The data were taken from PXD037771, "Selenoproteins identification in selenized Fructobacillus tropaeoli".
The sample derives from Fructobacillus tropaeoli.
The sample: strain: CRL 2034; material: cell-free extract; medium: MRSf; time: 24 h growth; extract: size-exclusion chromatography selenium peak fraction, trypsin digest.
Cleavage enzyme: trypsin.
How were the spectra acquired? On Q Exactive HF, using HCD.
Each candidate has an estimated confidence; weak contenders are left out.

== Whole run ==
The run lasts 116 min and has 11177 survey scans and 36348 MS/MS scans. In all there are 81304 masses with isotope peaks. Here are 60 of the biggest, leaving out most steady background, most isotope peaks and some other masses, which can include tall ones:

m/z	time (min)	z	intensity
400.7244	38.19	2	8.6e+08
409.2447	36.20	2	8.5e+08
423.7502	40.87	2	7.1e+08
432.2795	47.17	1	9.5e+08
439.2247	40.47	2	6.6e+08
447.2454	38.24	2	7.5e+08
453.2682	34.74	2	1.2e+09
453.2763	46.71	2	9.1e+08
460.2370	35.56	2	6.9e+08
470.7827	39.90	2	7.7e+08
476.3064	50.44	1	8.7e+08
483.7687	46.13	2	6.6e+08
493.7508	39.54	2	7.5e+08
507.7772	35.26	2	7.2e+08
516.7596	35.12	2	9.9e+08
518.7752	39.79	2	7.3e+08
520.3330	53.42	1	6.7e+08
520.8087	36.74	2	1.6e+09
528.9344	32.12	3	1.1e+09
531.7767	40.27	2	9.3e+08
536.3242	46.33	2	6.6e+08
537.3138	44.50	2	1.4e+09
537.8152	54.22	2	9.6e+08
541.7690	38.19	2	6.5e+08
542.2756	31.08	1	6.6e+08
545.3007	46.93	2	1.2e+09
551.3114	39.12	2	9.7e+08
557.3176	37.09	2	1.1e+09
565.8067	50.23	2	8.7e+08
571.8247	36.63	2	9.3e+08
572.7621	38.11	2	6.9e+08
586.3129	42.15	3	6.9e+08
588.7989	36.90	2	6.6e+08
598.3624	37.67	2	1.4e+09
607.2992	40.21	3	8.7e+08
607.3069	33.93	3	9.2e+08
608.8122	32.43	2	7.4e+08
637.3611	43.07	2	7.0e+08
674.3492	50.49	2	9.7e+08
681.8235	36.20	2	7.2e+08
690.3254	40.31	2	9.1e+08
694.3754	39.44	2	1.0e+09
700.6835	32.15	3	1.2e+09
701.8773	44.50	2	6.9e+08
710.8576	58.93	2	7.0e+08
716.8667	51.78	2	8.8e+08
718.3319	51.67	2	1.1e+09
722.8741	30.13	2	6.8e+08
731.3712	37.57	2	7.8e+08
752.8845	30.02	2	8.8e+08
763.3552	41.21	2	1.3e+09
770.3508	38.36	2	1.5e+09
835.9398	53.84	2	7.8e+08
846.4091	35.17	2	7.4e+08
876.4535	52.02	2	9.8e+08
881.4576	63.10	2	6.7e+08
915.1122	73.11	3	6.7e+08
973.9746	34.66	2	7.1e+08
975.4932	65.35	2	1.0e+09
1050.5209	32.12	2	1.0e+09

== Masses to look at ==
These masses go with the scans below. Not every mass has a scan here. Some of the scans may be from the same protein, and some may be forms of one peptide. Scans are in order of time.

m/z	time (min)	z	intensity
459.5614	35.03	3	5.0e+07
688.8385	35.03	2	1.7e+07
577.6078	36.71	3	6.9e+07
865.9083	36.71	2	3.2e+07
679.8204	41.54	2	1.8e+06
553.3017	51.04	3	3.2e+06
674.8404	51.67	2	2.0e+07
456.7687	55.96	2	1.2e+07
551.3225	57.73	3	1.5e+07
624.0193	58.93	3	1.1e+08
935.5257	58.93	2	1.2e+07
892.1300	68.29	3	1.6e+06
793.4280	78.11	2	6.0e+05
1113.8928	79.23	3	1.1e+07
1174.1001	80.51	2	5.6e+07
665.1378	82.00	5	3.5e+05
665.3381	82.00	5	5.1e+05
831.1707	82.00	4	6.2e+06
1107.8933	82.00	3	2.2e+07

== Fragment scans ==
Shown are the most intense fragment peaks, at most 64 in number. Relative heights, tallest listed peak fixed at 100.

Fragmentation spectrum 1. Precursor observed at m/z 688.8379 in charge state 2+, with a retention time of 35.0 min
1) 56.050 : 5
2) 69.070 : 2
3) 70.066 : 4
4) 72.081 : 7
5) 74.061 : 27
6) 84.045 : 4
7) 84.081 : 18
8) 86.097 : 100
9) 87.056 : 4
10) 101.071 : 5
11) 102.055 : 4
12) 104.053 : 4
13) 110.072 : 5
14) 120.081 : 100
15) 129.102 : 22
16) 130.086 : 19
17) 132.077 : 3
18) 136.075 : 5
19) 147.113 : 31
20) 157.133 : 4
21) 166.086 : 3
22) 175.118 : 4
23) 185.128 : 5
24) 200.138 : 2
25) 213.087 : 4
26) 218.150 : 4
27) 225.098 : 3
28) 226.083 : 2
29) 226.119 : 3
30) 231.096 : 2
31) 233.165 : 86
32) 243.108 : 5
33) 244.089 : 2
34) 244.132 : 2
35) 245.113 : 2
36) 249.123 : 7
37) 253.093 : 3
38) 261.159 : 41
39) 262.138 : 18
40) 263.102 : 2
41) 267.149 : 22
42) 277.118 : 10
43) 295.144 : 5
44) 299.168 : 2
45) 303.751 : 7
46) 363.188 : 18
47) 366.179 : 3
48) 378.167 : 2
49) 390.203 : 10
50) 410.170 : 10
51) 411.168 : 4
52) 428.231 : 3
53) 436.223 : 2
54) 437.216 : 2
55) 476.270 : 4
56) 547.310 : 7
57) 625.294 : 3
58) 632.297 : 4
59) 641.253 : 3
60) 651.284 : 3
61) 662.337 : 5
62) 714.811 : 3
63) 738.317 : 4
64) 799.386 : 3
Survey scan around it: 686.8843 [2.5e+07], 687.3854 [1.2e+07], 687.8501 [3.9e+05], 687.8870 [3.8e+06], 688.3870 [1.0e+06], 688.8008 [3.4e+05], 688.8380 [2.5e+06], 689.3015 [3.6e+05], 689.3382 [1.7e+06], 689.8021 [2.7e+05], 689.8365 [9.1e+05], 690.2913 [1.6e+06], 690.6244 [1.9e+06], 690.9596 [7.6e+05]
Annotation: imm(T) = 74.061 | imm(E-H2O) = 84.045 | imm(K-NH3) = 84.081 | imm(L/I) = 86.097 | imm(E) = 102.055 | imm(H) = 110.072 | imm(F) = 120.081 | y1-H2O = 129.102 | y1-NH3 = 130.086 | y1 = 147.113 | int. AI-CO = 157.133 | int. AI = 185.128 | int. ET-H2O = 213.087 | int. SH = 225.098 | int. ET = 231.096 | a2 = 233.165 | y2-H2O = 244.132 | y2-NH3 = 245.113 | int. FE-CO = 249.123 | int. HD = 253.093 | b2 = 261.159 | y2 = 262.138 | int. FE = 277.118 | y3 = 363.188 | int. FET = 378.167 | b3 = 390.203 | int. HDAI = 437.216 | y4 = 476.270 | y5 = 547.310 | y11++ = 632.297 | y6 = 662.337 | y7 = 799.386
Assignment: LFETSHDAITDK
P(correct): 0.99

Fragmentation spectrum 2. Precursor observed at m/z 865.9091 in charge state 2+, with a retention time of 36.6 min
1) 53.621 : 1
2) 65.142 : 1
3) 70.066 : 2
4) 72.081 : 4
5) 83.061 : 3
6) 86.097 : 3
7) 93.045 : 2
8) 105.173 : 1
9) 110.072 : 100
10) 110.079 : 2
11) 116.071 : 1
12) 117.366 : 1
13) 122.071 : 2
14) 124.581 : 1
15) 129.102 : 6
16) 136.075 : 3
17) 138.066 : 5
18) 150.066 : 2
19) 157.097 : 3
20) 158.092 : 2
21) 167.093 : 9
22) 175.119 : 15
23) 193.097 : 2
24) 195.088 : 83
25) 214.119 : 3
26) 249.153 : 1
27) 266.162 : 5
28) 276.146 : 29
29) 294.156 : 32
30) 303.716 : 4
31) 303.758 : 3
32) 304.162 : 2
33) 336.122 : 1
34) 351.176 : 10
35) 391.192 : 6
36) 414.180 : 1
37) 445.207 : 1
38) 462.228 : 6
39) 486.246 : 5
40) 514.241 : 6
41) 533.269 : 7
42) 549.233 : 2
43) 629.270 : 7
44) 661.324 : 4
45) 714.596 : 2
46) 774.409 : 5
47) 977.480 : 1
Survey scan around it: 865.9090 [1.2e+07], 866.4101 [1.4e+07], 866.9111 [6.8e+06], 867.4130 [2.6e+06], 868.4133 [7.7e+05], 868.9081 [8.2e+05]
Annotation: imm(V) = 72.081 | imm(L/I) = 86.097 | imm(H) = 110.072 | int. GV-CO = 129.102 | imm(Y) = 136.075 | int. GV = 157.097 | y1-NH3 = 158.092 | a2 = 167.093 | y1 = 175.119 | b2 = 195.088 | int. NV = 214.119 | a3 = 266.162 | b3-H2O = 276.146 | b3 = 294.156 | y2 = 304.162 | int. GYD = 336.122 | b4 = 351.176 | y3 = 391.192 | y4-NH3 = 445.207 | y4 = 462.228 | y9-NH3++ = 486.246 | b5 = 514.241 | y5 = 533.269 | b6 = 629.270 | y6 = 661.324 | y7 = 774.409
Assignment: HGVGYDNVDLQAASER
P(correct): 0.99

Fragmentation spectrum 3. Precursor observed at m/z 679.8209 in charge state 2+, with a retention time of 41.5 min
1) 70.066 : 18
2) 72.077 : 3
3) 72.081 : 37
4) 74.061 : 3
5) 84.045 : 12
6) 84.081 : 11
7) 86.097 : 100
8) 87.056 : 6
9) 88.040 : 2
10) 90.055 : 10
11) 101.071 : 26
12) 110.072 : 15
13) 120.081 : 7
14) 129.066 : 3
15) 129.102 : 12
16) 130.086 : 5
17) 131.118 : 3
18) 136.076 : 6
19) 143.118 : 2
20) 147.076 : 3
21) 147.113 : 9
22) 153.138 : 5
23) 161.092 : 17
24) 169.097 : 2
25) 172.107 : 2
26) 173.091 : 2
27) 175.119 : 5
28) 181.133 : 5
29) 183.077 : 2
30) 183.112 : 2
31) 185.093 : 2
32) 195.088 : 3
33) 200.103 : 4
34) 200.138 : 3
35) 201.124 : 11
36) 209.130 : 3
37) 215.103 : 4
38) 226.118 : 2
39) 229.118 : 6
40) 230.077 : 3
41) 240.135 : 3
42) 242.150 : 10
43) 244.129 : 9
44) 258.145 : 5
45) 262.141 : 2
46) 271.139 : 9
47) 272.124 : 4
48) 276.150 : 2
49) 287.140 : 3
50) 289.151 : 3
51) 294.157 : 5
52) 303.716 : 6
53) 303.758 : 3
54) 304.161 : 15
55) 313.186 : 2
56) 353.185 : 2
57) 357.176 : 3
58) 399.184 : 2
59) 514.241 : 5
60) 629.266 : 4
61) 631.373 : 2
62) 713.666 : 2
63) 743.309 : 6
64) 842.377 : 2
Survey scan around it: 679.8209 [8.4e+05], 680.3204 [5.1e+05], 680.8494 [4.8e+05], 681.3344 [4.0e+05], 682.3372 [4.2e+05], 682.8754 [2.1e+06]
Relative to scan 2, the neutral mass is about 372.18 Da lighter. Recurring here: that scan's b2, b3, b5 and b6. Moved by the same mass: that scan's y4 to 90.055 (y1 here), y5 to 161.092 (y2 here), y6 to 289.151 (y3 here).
Annotation: imm(V) = 72.081 | imm(Q-NH3) = 84.045 | imm(L/I) = 86.097 | imm(N) = 87.056 | imm(D) = 88.040 | y1 = 90.055 | imm(Q) = 101.071 | imm(H) = 110.072 | imm(Y) = 136.076 | y2 = 161.092 | int. QA-CO = 172.107 | b2 = 195.088 | int. QA = 200.103 | int. DL-CO = 201.124 | int. VD = 215.103 | int. DL = 229.118 | int. DN = 230.077 | int. LQ = 242.150 | y3-H2O = 271.139 | y3-NH3 = 272.124 | b3-H2O = 276.150 | y3 = 289.151 | b3 = 294.157 | int. LQA = 313.186 | int. DLQ = 357.176 | b5 = 514.241 | b6 = 629.266 | b7 = 743.309 | b8 = 842.377
Assignment: HGVGYDNVDLQAA
P(correct): 0.99

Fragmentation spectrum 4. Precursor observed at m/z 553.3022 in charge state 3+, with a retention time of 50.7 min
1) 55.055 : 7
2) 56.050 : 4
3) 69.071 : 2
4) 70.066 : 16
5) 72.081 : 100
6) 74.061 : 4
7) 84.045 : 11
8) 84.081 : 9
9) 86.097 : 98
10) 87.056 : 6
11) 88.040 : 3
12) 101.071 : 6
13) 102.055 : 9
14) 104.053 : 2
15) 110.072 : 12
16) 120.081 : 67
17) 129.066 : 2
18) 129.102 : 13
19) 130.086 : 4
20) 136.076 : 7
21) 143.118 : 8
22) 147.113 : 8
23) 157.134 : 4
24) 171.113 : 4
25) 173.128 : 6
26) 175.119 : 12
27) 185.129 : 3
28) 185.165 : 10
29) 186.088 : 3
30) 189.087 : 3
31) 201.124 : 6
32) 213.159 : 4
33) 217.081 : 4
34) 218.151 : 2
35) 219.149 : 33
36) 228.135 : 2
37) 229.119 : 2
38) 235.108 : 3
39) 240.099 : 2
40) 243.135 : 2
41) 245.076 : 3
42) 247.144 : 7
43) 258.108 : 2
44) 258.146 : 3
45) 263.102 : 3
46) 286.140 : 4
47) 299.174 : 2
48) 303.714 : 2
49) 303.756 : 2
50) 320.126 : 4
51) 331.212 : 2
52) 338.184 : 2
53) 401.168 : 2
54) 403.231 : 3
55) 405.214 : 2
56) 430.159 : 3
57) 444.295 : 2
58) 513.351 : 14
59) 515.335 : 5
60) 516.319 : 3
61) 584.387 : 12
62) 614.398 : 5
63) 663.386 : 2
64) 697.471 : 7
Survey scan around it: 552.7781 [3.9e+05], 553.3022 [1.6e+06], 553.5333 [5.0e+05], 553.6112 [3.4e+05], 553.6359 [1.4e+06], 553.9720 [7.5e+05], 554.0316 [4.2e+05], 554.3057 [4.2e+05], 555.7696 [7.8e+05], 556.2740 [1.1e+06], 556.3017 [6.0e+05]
Annotation: imm(P) = 70.066 | imm(V) = 72.081 | imm(E-H2O) = 84.045 | imm(K-NH3) = 84.081 | imm(L/I) = 86.097 | imm(N) = 87.056 | imm(D) = 88.040 | imm(E) = 102.055 | imm(F) = 120.081 | int. GI-CO = 143.118 | int. AL-CO = 157.134 | int. GI = 171.113 | y1 = 175.119 | int. AL = 185.129 | int. NA = 186.088 | int. ID-CO = 201.124 | int. DE-CO = 217.081 | a2 = 219.149 | int. ID = 229.119 | int. FD-CO = 235.108 | int. DE = 245.076 | b2 = 247.144 | int. FD = 263.102 | int. DGI = 286.140 | int. NAL = 299.174 | int. FDG = 320.126 | int. DGID = 401.168 | int. DENA = 430.159 | y4 = 513.351 | y5 = 584.387 | y6 = 697.471
Assignment: VFDGIDENALAPLKR
P(correct): 0.55
Could also be: something else [0.45]

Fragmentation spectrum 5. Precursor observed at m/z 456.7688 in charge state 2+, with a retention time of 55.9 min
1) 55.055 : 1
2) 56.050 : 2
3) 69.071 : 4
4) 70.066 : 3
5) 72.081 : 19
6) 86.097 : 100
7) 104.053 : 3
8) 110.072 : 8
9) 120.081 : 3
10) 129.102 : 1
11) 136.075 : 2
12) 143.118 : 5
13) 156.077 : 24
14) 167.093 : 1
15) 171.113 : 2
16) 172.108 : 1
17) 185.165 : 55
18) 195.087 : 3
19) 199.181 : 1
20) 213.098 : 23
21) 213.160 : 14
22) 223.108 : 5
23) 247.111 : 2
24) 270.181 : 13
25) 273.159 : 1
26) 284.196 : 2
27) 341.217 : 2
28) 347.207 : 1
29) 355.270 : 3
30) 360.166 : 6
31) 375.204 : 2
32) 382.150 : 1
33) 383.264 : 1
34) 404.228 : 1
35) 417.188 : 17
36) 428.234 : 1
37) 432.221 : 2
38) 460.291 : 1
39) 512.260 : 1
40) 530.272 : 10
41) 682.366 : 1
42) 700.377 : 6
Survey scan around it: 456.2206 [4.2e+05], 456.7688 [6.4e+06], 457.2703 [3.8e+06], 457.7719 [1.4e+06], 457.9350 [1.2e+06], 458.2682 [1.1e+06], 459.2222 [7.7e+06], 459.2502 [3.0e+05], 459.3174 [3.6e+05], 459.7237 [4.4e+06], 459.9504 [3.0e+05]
Annotation: imm(V) = 72.081 | imm(L/I) = 86.097 | imm(H) = 110.072 | imm(F) = 120.081 | int. GI-CO = 143.118 | y1 = 156.077 | int. GI = 171.113 | a2 = 185.165 | y2-H2O = 195.087 | y2 = 213.098 | b2 = 213.160 | b3 = 270.181 | int. GII = 284.196 | int. GIIG = 341.217 | a4 = 355.270 | y3 = 360.166 | int. IGFG = 375.204 | b4 = 383.264 | y4 = 417.188 | y5 = 530.272 | y7 = 700.377
Assignment: IVGIIGFGH
P(correct): 0.99

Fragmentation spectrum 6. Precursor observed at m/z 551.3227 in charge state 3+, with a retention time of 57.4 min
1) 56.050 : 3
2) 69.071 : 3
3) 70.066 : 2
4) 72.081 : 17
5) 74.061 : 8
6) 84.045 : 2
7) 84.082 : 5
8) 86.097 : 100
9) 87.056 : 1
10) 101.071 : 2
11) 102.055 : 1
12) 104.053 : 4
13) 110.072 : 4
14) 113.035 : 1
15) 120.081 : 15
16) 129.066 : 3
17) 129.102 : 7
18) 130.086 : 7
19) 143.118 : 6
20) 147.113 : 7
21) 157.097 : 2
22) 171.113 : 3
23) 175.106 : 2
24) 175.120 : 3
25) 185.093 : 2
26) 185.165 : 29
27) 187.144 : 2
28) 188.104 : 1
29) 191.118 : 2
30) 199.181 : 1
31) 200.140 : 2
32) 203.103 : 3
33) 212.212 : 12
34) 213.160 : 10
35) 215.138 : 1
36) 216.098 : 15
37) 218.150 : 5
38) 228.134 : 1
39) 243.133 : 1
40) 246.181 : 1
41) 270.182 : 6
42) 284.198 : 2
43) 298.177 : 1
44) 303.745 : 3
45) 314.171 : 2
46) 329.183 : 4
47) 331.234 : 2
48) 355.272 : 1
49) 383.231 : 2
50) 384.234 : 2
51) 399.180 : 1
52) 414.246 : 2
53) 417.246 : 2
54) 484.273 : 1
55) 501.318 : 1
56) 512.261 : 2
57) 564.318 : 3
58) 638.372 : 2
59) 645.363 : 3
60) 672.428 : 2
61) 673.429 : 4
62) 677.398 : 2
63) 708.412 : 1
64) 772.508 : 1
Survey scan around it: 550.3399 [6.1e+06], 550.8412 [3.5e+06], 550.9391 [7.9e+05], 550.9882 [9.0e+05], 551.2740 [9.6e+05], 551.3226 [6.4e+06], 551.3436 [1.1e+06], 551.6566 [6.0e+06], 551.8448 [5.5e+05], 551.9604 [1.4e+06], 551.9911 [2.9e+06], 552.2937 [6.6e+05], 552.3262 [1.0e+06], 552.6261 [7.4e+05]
Annotation: imm(V) = 72.081 | y1++ = 74.061 | imm(E-H2O) = 84.045 | imm(K-NH3) = 84.082 | imm(L/I) = 86.097 | imm(Q) = 101.071 | imm(E) = 102.055 | imm(H) = 110.072 | imm(F) = 120.081 | y1-H2O = 129.102 | y1-NH3 = 130.086 | int. GI-CO = 143.118 | y1 = 147.113 | int. VG = 157.097 | int. GI = 171.113 | a2 = 185.165 | y2-H2O = 200.140 | b2 = 213.160 | int. EI-CO = 215.138 | y2 = 218.150 | int. EI = 243.133 | b3 = 270.182 | int. GII = 284.198 | int. EIA = 314.171 | y3 = 331.234 | int. GFGH = 399.180 | y6 = 645.363
Assignment: IVGIIGFGHIGQEIAK
P(correct): 0.90

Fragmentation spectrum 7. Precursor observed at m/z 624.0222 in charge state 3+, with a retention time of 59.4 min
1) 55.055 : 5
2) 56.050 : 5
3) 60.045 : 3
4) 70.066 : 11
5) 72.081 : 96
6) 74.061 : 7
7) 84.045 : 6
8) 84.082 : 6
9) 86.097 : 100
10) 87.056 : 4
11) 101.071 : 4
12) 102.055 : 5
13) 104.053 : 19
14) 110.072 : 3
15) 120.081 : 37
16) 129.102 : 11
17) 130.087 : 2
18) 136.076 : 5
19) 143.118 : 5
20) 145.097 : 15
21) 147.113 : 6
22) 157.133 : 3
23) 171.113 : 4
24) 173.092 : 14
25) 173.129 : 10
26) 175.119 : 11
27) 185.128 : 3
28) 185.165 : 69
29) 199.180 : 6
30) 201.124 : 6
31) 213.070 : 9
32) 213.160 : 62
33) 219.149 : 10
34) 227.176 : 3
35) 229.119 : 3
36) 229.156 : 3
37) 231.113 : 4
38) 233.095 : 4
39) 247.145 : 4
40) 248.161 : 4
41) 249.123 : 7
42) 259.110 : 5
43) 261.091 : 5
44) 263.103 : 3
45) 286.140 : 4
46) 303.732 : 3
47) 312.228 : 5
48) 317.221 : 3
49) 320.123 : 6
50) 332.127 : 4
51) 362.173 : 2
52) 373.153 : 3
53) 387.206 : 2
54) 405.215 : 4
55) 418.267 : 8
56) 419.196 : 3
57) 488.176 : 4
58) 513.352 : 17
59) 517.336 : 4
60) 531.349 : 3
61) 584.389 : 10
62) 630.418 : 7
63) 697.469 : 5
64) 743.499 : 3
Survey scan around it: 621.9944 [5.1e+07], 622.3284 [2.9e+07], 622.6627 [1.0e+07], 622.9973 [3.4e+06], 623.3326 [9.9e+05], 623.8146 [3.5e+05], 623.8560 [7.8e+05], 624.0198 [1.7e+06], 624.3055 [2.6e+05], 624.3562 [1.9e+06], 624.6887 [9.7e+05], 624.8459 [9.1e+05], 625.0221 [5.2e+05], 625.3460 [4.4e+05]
Annotation: imm(P) = 70.066 | imm(V) = 72.081 | imm(E-H2O) = 84.045 | imm(K-NH3) = 84.082 | imm(L/I) = 86.097 | imm(N) = 87.056 | imm(E) = 102.055 | imm(F) = 120.081 | int. GI-CO = 143.118 | int. AL-CO = 157.133 | int. GI = 171.113 | y1 = 175.119 | int. AL = 185.128 | a2 = 185.165 | int. ID-CO = 201.124 | b2 = 213.160 | int. VF-CO = 219.149 | int. ID = 229.119 | int. VF = 247.145 | int. FD = 263.103 | int. DGI = 286.140 | b3 = 312.228 | int. FDG = 320.123 | int. VFD = 362.173 | int. VFDG = 419.196 | y4 = 513.352 | y5 = 584.389 | y6 = 697.469
Assignment: VLVFDGIDENALAPLKR
P(correct): 0.90

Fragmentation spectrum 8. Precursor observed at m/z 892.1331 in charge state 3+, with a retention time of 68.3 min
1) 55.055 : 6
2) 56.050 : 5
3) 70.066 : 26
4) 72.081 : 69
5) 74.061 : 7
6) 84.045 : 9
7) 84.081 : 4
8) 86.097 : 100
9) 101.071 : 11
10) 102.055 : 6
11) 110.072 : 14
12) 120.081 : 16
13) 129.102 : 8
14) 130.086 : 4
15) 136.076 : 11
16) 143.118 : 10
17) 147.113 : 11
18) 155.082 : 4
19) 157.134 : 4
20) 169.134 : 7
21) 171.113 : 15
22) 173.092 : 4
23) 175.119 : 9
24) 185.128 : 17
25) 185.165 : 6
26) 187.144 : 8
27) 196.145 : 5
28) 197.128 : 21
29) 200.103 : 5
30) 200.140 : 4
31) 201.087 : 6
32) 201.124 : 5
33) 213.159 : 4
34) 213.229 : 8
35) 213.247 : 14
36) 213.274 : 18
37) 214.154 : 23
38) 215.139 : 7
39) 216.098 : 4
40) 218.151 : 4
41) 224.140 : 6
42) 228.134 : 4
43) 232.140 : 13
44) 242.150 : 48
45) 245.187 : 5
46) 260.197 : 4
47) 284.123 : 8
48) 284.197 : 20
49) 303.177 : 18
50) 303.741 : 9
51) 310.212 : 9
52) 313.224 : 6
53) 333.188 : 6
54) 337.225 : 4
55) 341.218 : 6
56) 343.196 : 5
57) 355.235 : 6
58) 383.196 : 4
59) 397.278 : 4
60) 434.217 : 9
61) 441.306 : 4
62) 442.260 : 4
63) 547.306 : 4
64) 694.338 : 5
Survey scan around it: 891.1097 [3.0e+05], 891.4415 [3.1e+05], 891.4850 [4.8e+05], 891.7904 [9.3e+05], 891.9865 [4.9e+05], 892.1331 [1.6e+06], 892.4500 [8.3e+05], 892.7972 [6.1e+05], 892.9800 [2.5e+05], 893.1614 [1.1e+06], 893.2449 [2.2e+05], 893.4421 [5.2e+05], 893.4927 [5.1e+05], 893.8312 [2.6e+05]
Annotation: imm(P) = 70.066 | imm(V) = 72.081 | imm(T) = 74.061 | imm(E-H2O) = 84.045 | imm(L/I) = 86.097 | imm(E) = 102.055 | a2 = 143.118 | int. PG = 155.082 | int. IA-CO = 157.134 | b2 = 171.113 | int. TA = 173.092 | y1 = 175.119 | int. IA = 185.128 | int. IT-CO = 187.144 | int. IT-H2O = 197.128 | int. AGA = 200.103 | int. AE = 201.087 | int. VT = 201.124 | a3 = 214.154 | int. IT = 215.139 | b3-H2O = 224.140 | int. GAV = 228.134 | y2 = 232.140 | b3 = 242.150 | int. IAV = 284.197 | y3 = 303.177 | a4 = 313.224 | b4 = 341.218 | y4 = 434.217 | y5 = 547.306
Assignment: GIAVTN[Deamidated]TPGANAGAVAETAITLMLMAGR as its M+2 isotope
P(correct): 0.30
Could also be: GIAVTNTPGAN[Deamidated]AGAVAETAITLMLMAGR as its M+2 isotope [0.20]; something else [0.50]

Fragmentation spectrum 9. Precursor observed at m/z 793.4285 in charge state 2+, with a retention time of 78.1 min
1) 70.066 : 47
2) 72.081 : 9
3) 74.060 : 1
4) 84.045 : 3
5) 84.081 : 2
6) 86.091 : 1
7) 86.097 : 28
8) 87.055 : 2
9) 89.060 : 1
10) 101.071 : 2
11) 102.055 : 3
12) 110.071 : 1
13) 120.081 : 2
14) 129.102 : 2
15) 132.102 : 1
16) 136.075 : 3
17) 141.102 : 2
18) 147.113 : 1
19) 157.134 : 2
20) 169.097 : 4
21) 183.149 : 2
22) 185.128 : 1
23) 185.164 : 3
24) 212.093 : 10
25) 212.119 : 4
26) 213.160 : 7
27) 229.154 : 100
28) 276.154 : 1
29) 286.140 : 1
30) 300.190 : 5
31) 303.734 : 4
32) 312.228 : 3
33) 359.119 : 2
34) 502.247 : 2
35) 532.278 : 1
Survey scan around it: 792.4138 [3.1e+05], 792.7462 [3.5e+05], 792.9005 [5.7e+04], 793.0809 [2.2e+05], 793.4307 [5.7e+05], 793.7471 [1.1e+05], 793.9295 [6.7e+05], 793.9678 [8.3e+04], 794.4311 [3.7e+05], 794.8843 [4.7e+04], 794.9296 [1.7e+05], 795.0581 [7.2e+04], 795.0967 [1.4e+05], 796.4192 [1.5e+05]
Annotation: imm(P) = 70.066 | imm(V) = 72.081 | imm(E-H2O) = 84.045 | imm(L/I) = 86.097 | imm(N) = 87.055 | imm(E) = 102.055 | imm(F) = 120.081 | y1 = 132.102 | int. AP-CO = 141.102 | int. AL-CO = 157.134 | int. AP = 169.097 | int. AL = 185.128 | a2 = 185.164 | b2 = 213.160 | y2 = 229.154 | int. DGI = 286.140 | y3 = 300.190 | b3 = 312.228 | int. DEN = 359.119
Assignment: VLVFDGIDENALAPL
P(correct): 0.40
Could also be: something else [0.60]

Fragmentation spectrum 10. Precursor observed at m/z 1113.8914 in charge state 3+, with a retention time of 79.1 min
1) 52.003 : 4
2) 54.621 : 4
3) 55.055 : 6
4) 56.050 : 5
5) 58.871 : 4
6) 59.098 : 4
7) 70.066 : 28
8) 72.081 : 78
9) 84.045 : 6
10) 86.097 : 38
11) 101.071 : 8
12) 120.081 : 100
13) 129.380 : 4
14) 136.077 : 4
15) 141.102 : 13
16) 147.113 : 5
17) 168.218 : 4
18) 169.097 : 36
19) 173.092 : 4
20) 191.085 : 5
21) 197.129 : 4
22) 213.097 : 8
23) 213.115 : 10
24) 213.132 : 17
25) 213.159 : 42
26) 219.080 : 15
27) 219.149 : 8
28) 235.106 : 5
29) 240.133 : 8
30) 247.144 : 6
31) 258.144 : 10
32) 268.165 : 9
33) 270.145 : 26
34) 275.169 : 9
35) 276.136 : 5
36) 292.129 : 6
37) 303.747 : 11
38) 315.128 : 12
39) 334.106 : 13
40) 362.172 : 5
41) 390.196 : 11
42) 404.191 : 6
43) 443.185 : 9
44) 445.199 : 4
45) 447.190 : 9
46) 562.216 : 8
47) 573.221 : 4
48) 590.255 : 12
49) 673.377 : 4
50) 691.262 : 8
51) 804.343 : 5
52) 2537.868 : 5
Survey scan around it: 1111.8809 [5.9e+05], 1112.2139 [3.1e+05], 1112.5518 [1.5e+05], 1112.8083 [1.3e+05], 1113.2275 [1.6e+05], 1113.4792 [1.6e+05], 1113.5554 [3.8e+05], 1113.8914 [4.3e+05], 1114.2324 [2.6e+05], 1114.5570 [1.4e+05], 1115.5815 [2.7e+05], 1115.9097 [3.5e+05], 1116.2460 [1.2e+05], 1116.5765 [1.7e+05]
Annotation: imm(P) = 70.066 | imm(V) = 72.081 | imm(E-H2O) = 84.045 | imm(L/I) = 86.097 | imm(Q) = 101.071 | imm(F) = 120.081 | int. PA-CO = 141.102 | y1 = 147.113 | int. PA = 169.097 | int. AT = 173.092 | a2 = 191.085 | b2 = 219.080 | int. FV-CO = 219.149 | int. FV = 247.144 | y2-NH3 = 258.144 | int. PAT = 270.145 | y2 = 275.169 | int. QAD = 315.128 | b3 = 334.106 | int. DFV = 362.172 | y3 = 390.196 | int. FQQ = 404.191 | int. QQAD = 443.185 | b4 = 447.190 | b5 = 562.216 | b6 = 691.262 | b7 = 804.343
Assignment: M[Oxidation]ADLDEIFQQADFVVSALPATPSTTGLIDQK as its M+2 isotope
P(correct): 0.90

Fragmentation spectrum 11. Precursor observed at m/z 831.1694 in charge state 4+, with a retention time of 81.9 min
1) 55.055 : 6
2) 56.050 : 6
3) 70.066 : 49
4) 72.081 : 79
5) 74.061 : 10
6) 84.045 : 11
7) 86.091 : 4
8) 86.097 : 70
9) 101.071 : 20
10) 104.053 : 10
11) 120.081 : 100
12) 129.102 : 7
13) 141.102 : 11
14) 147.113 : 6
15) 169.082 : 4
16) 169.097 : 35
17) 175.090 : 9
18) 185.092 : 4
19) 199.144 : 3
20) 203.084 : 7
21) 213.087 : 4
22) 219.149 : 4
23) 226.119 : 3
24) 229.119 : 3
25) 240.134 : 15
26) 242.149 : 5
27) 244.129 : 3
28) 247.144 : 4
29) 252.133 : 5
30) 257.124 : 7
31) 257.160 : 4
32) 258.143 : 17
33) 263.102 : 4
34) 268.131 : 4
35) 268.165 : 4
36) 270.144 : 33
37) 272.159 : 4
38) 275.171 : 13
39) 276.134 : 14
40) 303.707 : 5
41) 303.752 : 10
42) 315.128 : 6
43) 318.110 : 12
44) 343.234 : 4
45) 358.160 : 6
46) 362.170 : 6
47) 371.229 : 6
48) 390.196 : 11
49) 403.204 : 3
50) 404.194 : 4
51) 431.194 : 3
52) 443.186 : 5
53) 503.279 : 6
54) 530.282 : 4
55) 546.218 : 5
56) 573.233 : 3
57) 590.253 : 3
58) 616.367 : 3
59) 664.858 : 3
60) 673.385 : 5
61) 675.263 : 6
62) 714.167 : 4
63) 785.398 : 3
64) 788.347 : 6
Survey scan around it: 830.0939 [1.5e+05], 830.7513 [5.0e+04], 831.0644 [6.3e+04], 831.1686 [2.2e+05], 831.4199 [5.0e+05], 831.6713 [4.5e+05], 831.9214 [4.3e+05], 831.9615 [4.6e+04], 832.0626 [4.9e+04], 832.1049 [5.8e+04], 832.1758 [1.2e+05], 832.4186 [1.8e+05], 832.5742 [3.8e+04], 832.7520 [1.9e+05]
Annotation: imm(P) = 70.066 | imm(V) = 72.081 | y1++ = 74.061 | imm(E-H2O) = 84.045 | imm(L/I) = 86.097 | imm(Q) = 101.071 | imm(M) = 104.053 | imm(F) = 120.081 | y1-H2O = 129.102 | int. PA-CO = 141.102 | y1 = 147.113 | int. PA = 169.097 | a2 = 175.090 | int. PS = 185.092 | int. VV = 199.144 | b2 = 203.084 | int. FV-CO = 219.149 | int. DL = 229.119 | int. FV = 247.144 | int. PAT-H2O = 252.133 | int. QQ = 257.124 | y2-H2O = 257.160 | y2-NH3 = 258.143 | int. DF = 263.102 | int. PAT = 270.144 | int. SAL = 272.159 | y2 = 275.171 | int. FQ = 276.134 | int. QAD = 315.128 | b3 = 318.110 | int. LDE = 358.160 | int. DFV = 362.170 | int. VSAL = 371.229 | y3 = 390.196 | int. FQQ = 404.194 | b4 = 431.194 | int. QQAD = 443.186 | y4 = 503.279 | y10++ = 530.282 | b5 = 546.218 | y5 = 616.367 | y13++ = 664.858 | y6 = 673.385 | b6 = 675.263 | b7 = 788.347
Assignment: MADLDEIFQQADFVVSALPATPSTTGLIDQK
P(correct): 0.90

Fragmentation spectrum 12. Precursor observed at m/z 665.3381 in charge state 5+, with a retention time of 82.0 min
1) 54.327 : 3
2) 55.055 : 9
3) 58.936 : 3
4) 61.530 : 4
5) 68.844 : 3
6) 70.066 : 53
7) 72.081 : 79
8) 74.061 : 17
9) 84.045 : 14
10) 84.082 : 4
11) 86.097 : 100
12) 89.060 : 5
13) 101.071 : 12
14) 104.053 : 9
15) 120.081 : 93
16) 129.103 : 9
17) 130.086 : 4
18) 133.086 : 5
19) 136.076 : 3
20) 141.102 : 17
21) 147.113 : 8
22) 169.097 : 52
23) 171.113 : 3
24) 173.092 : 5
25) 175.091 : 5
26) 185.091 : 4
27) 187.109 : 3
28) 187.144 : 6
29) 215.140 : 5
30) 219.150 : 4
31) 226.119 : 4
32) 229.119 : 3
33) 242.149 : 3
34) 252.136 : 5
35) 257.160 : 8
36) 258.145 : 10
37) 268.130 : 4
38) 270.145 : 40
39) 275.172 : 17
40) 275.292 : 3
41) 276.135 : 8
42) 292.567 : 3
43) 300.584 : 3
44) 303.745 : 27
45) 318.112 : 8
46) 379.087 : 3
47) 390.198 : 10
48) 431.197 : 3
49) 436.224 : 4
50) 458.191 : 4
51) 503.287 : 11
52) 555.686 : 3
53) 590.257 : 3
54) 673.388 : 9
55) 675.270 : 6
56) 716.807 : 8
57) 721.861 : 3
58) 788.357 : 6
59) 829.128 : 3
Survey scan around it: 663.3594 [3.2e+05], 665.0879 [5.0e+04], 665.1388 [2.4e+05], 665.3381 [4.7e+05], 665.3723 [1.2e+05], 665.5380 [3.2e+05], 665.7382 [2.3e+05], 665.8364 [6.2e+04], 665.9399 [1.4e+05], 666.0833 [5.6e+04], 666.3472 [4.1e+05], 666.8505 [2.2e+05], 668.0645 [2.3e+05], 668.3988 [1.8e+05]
Annotation: imm(P) = 70.066 | imm(V) = 72.081 | y1++ = 74.061 | imm(E-H2O) = 84.045 | imm(K-NH3) = 84.082 | imm(L/I) = 86.097 | imm(Q) = 101.071 | imm(M) = 104.053 | imm(F) = 120.081 | y1-H2O = 129.103 | y1-NH3 = 130.086 | int. PA-CO = 141.102 | y1 = 147.113 | int. PA = 169.097 | int. GL = 171.113 | int. AT = 173.092 | a2 = 175.091 | int. PS = 185.091 | int. VS = 187.109 | int. DL = 229.119 | int. PAT-H2O = 252.136 | y2-H2O = 257.160 | y2-NH3 = 258.145 | int. PAT = 270.145 | y2 = 275.172 | int. FQ = 276.135 | b3 = 318.112 | y3 = 390.198 | b4 = 431.197 | y4 = 503.287 | y6 = 673.388 | b6 = 675.270 | b7 = 788.357
Assignment: MADLDEIFQQADFVVSALPATPSTTGLIDQK as its M+1 isotope
P(correct): 0.90

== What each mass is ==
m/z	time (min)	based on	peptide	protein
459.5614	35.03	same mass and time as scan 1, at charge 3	LFETSHDAITDK	S-adenosyl-L-homocysteine hydrolase NAD binding domain-containing protein (A0A3F3H1Z2)
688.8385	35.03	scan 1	LFETSHDAITDK	S-adenosyl-L-homocysteine hydrolase NAD binding domain-containing protein (A0A3F3H1Z2)
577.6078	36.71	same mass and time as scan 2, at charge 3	HGVGYDNVDLQAASER	S-adenosyl-L-homocysteine hydrolase NAD binding domain-containing protein (A0A3F3H1Z2)
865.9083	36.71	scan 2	HGVGYDNVDLQAASER	S-adenosyl-L-homocysteine hydrolase NAD binding domain-containing protein (A0A3F3H1Z2)
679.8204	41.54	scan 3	HGVGYDNVDLQAA	S-adenosyl-L-homocysteine hydrolase NAD binding domain-containing protein (A0A3F3H1Z2)
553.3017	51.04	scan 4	VFDGIDENALAPLKR (uncertain)	S-adenosyl-L-homocysteine hydrolase NAD binding domain-containing protein (A0A3F3H1Z2), if the peptide is right
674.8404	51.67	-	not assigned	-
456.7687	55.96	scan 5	IVGIIGFGH	S-adenosyl-L-homocysteine hydrolase NAD binding domain-containing protein (A0A3F3H1Z2)
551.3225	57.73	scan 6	IVGIIGFGHIGQEIAK	S-adenosyl-L-homocysteine hydrolase NAD binding domain-containing protein (A0A3F3H1Z2)
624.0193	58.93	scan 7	VLVFDGIDENALAPLKR	S-adenosyl-L-homocysteine hydrolase NAD binding domain-containing protein (A0A3F3H1Z2)
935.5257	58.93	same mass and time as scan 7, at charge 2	VLVFDGIDENALAPLKR	S-adenosyl-L-homocysteine hydrolase NAD binding domain-containing protein (A0A3F3H1Z2)
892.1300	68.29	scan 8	GIAVTN[Deamidated]TPGANAGAVAETAITLMLMAGR as its M+2 isotope (only a guess)	S-adenosyl-L-homocysteine hydrolase NAD binding domain-containing protein (A0A3F3H1Z2), if the peptide is right
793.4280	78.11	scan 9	VLVFDGIDENALAPL (only a guess)	S-adenosyl-L-homocysteine hydrolase NAD binding domain-containing protein (A0A3F3H1Z2), if the peptide is right
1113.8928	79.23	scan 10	M[Oxidation]ADLDEIFQQADFVVSALPATPSTTGLIDQK as its M+2 isotope	S-adenosyl-L-homocysteine hydrolase NAD binding domain-containing protein (A0A3F3H1Z2)
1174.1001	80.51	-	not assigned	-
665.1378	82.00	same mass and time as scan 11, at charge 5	MADLDEIFQQADFVVSALPATPSTTGLIDQK	S-adenosyl-L-homocysteine hydrolase NAD binding domain-containing protein (A0A3F3H1Z2)
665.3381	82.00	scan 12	MADLDEIFQQADFVVSALPATPSTTGLIDQK as its M+1 isotope	S-adenosyl-L-homocysteine hydrolase NAD binding domain-containing protein (A0A3F3H1Z2)
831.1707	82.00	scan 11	MADLDEIFQQADFVVSALPATPSTTGLIDQK	S-adenosyl-L-homocysteine hydrolase NAD binding domain-containing protein (A0A3F3H1Z2)
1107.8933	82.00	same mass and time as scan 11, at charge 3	MADLDEIFQQADFVVSALPATPSTTGLIDQK	S-adenosyl-L-homocysteine hydrolase NAD binding domain-containing protein (A0A3F3H1Z2)

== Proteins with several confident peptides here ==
- Scans 1, 2, 3, 5, 6, 7, 10, 11 and 12: 7 peptides of S-adenosyl-L-homocysteine hydrolase NAD binding domain-containing protein (FTRO_0060500, A0A3F3H1Z2). These scans cover residues 4-20, 69-84, 113-124, 142-157 and 181-211 of its 310 residues. Scans 4, 8 and 9 may belong here too.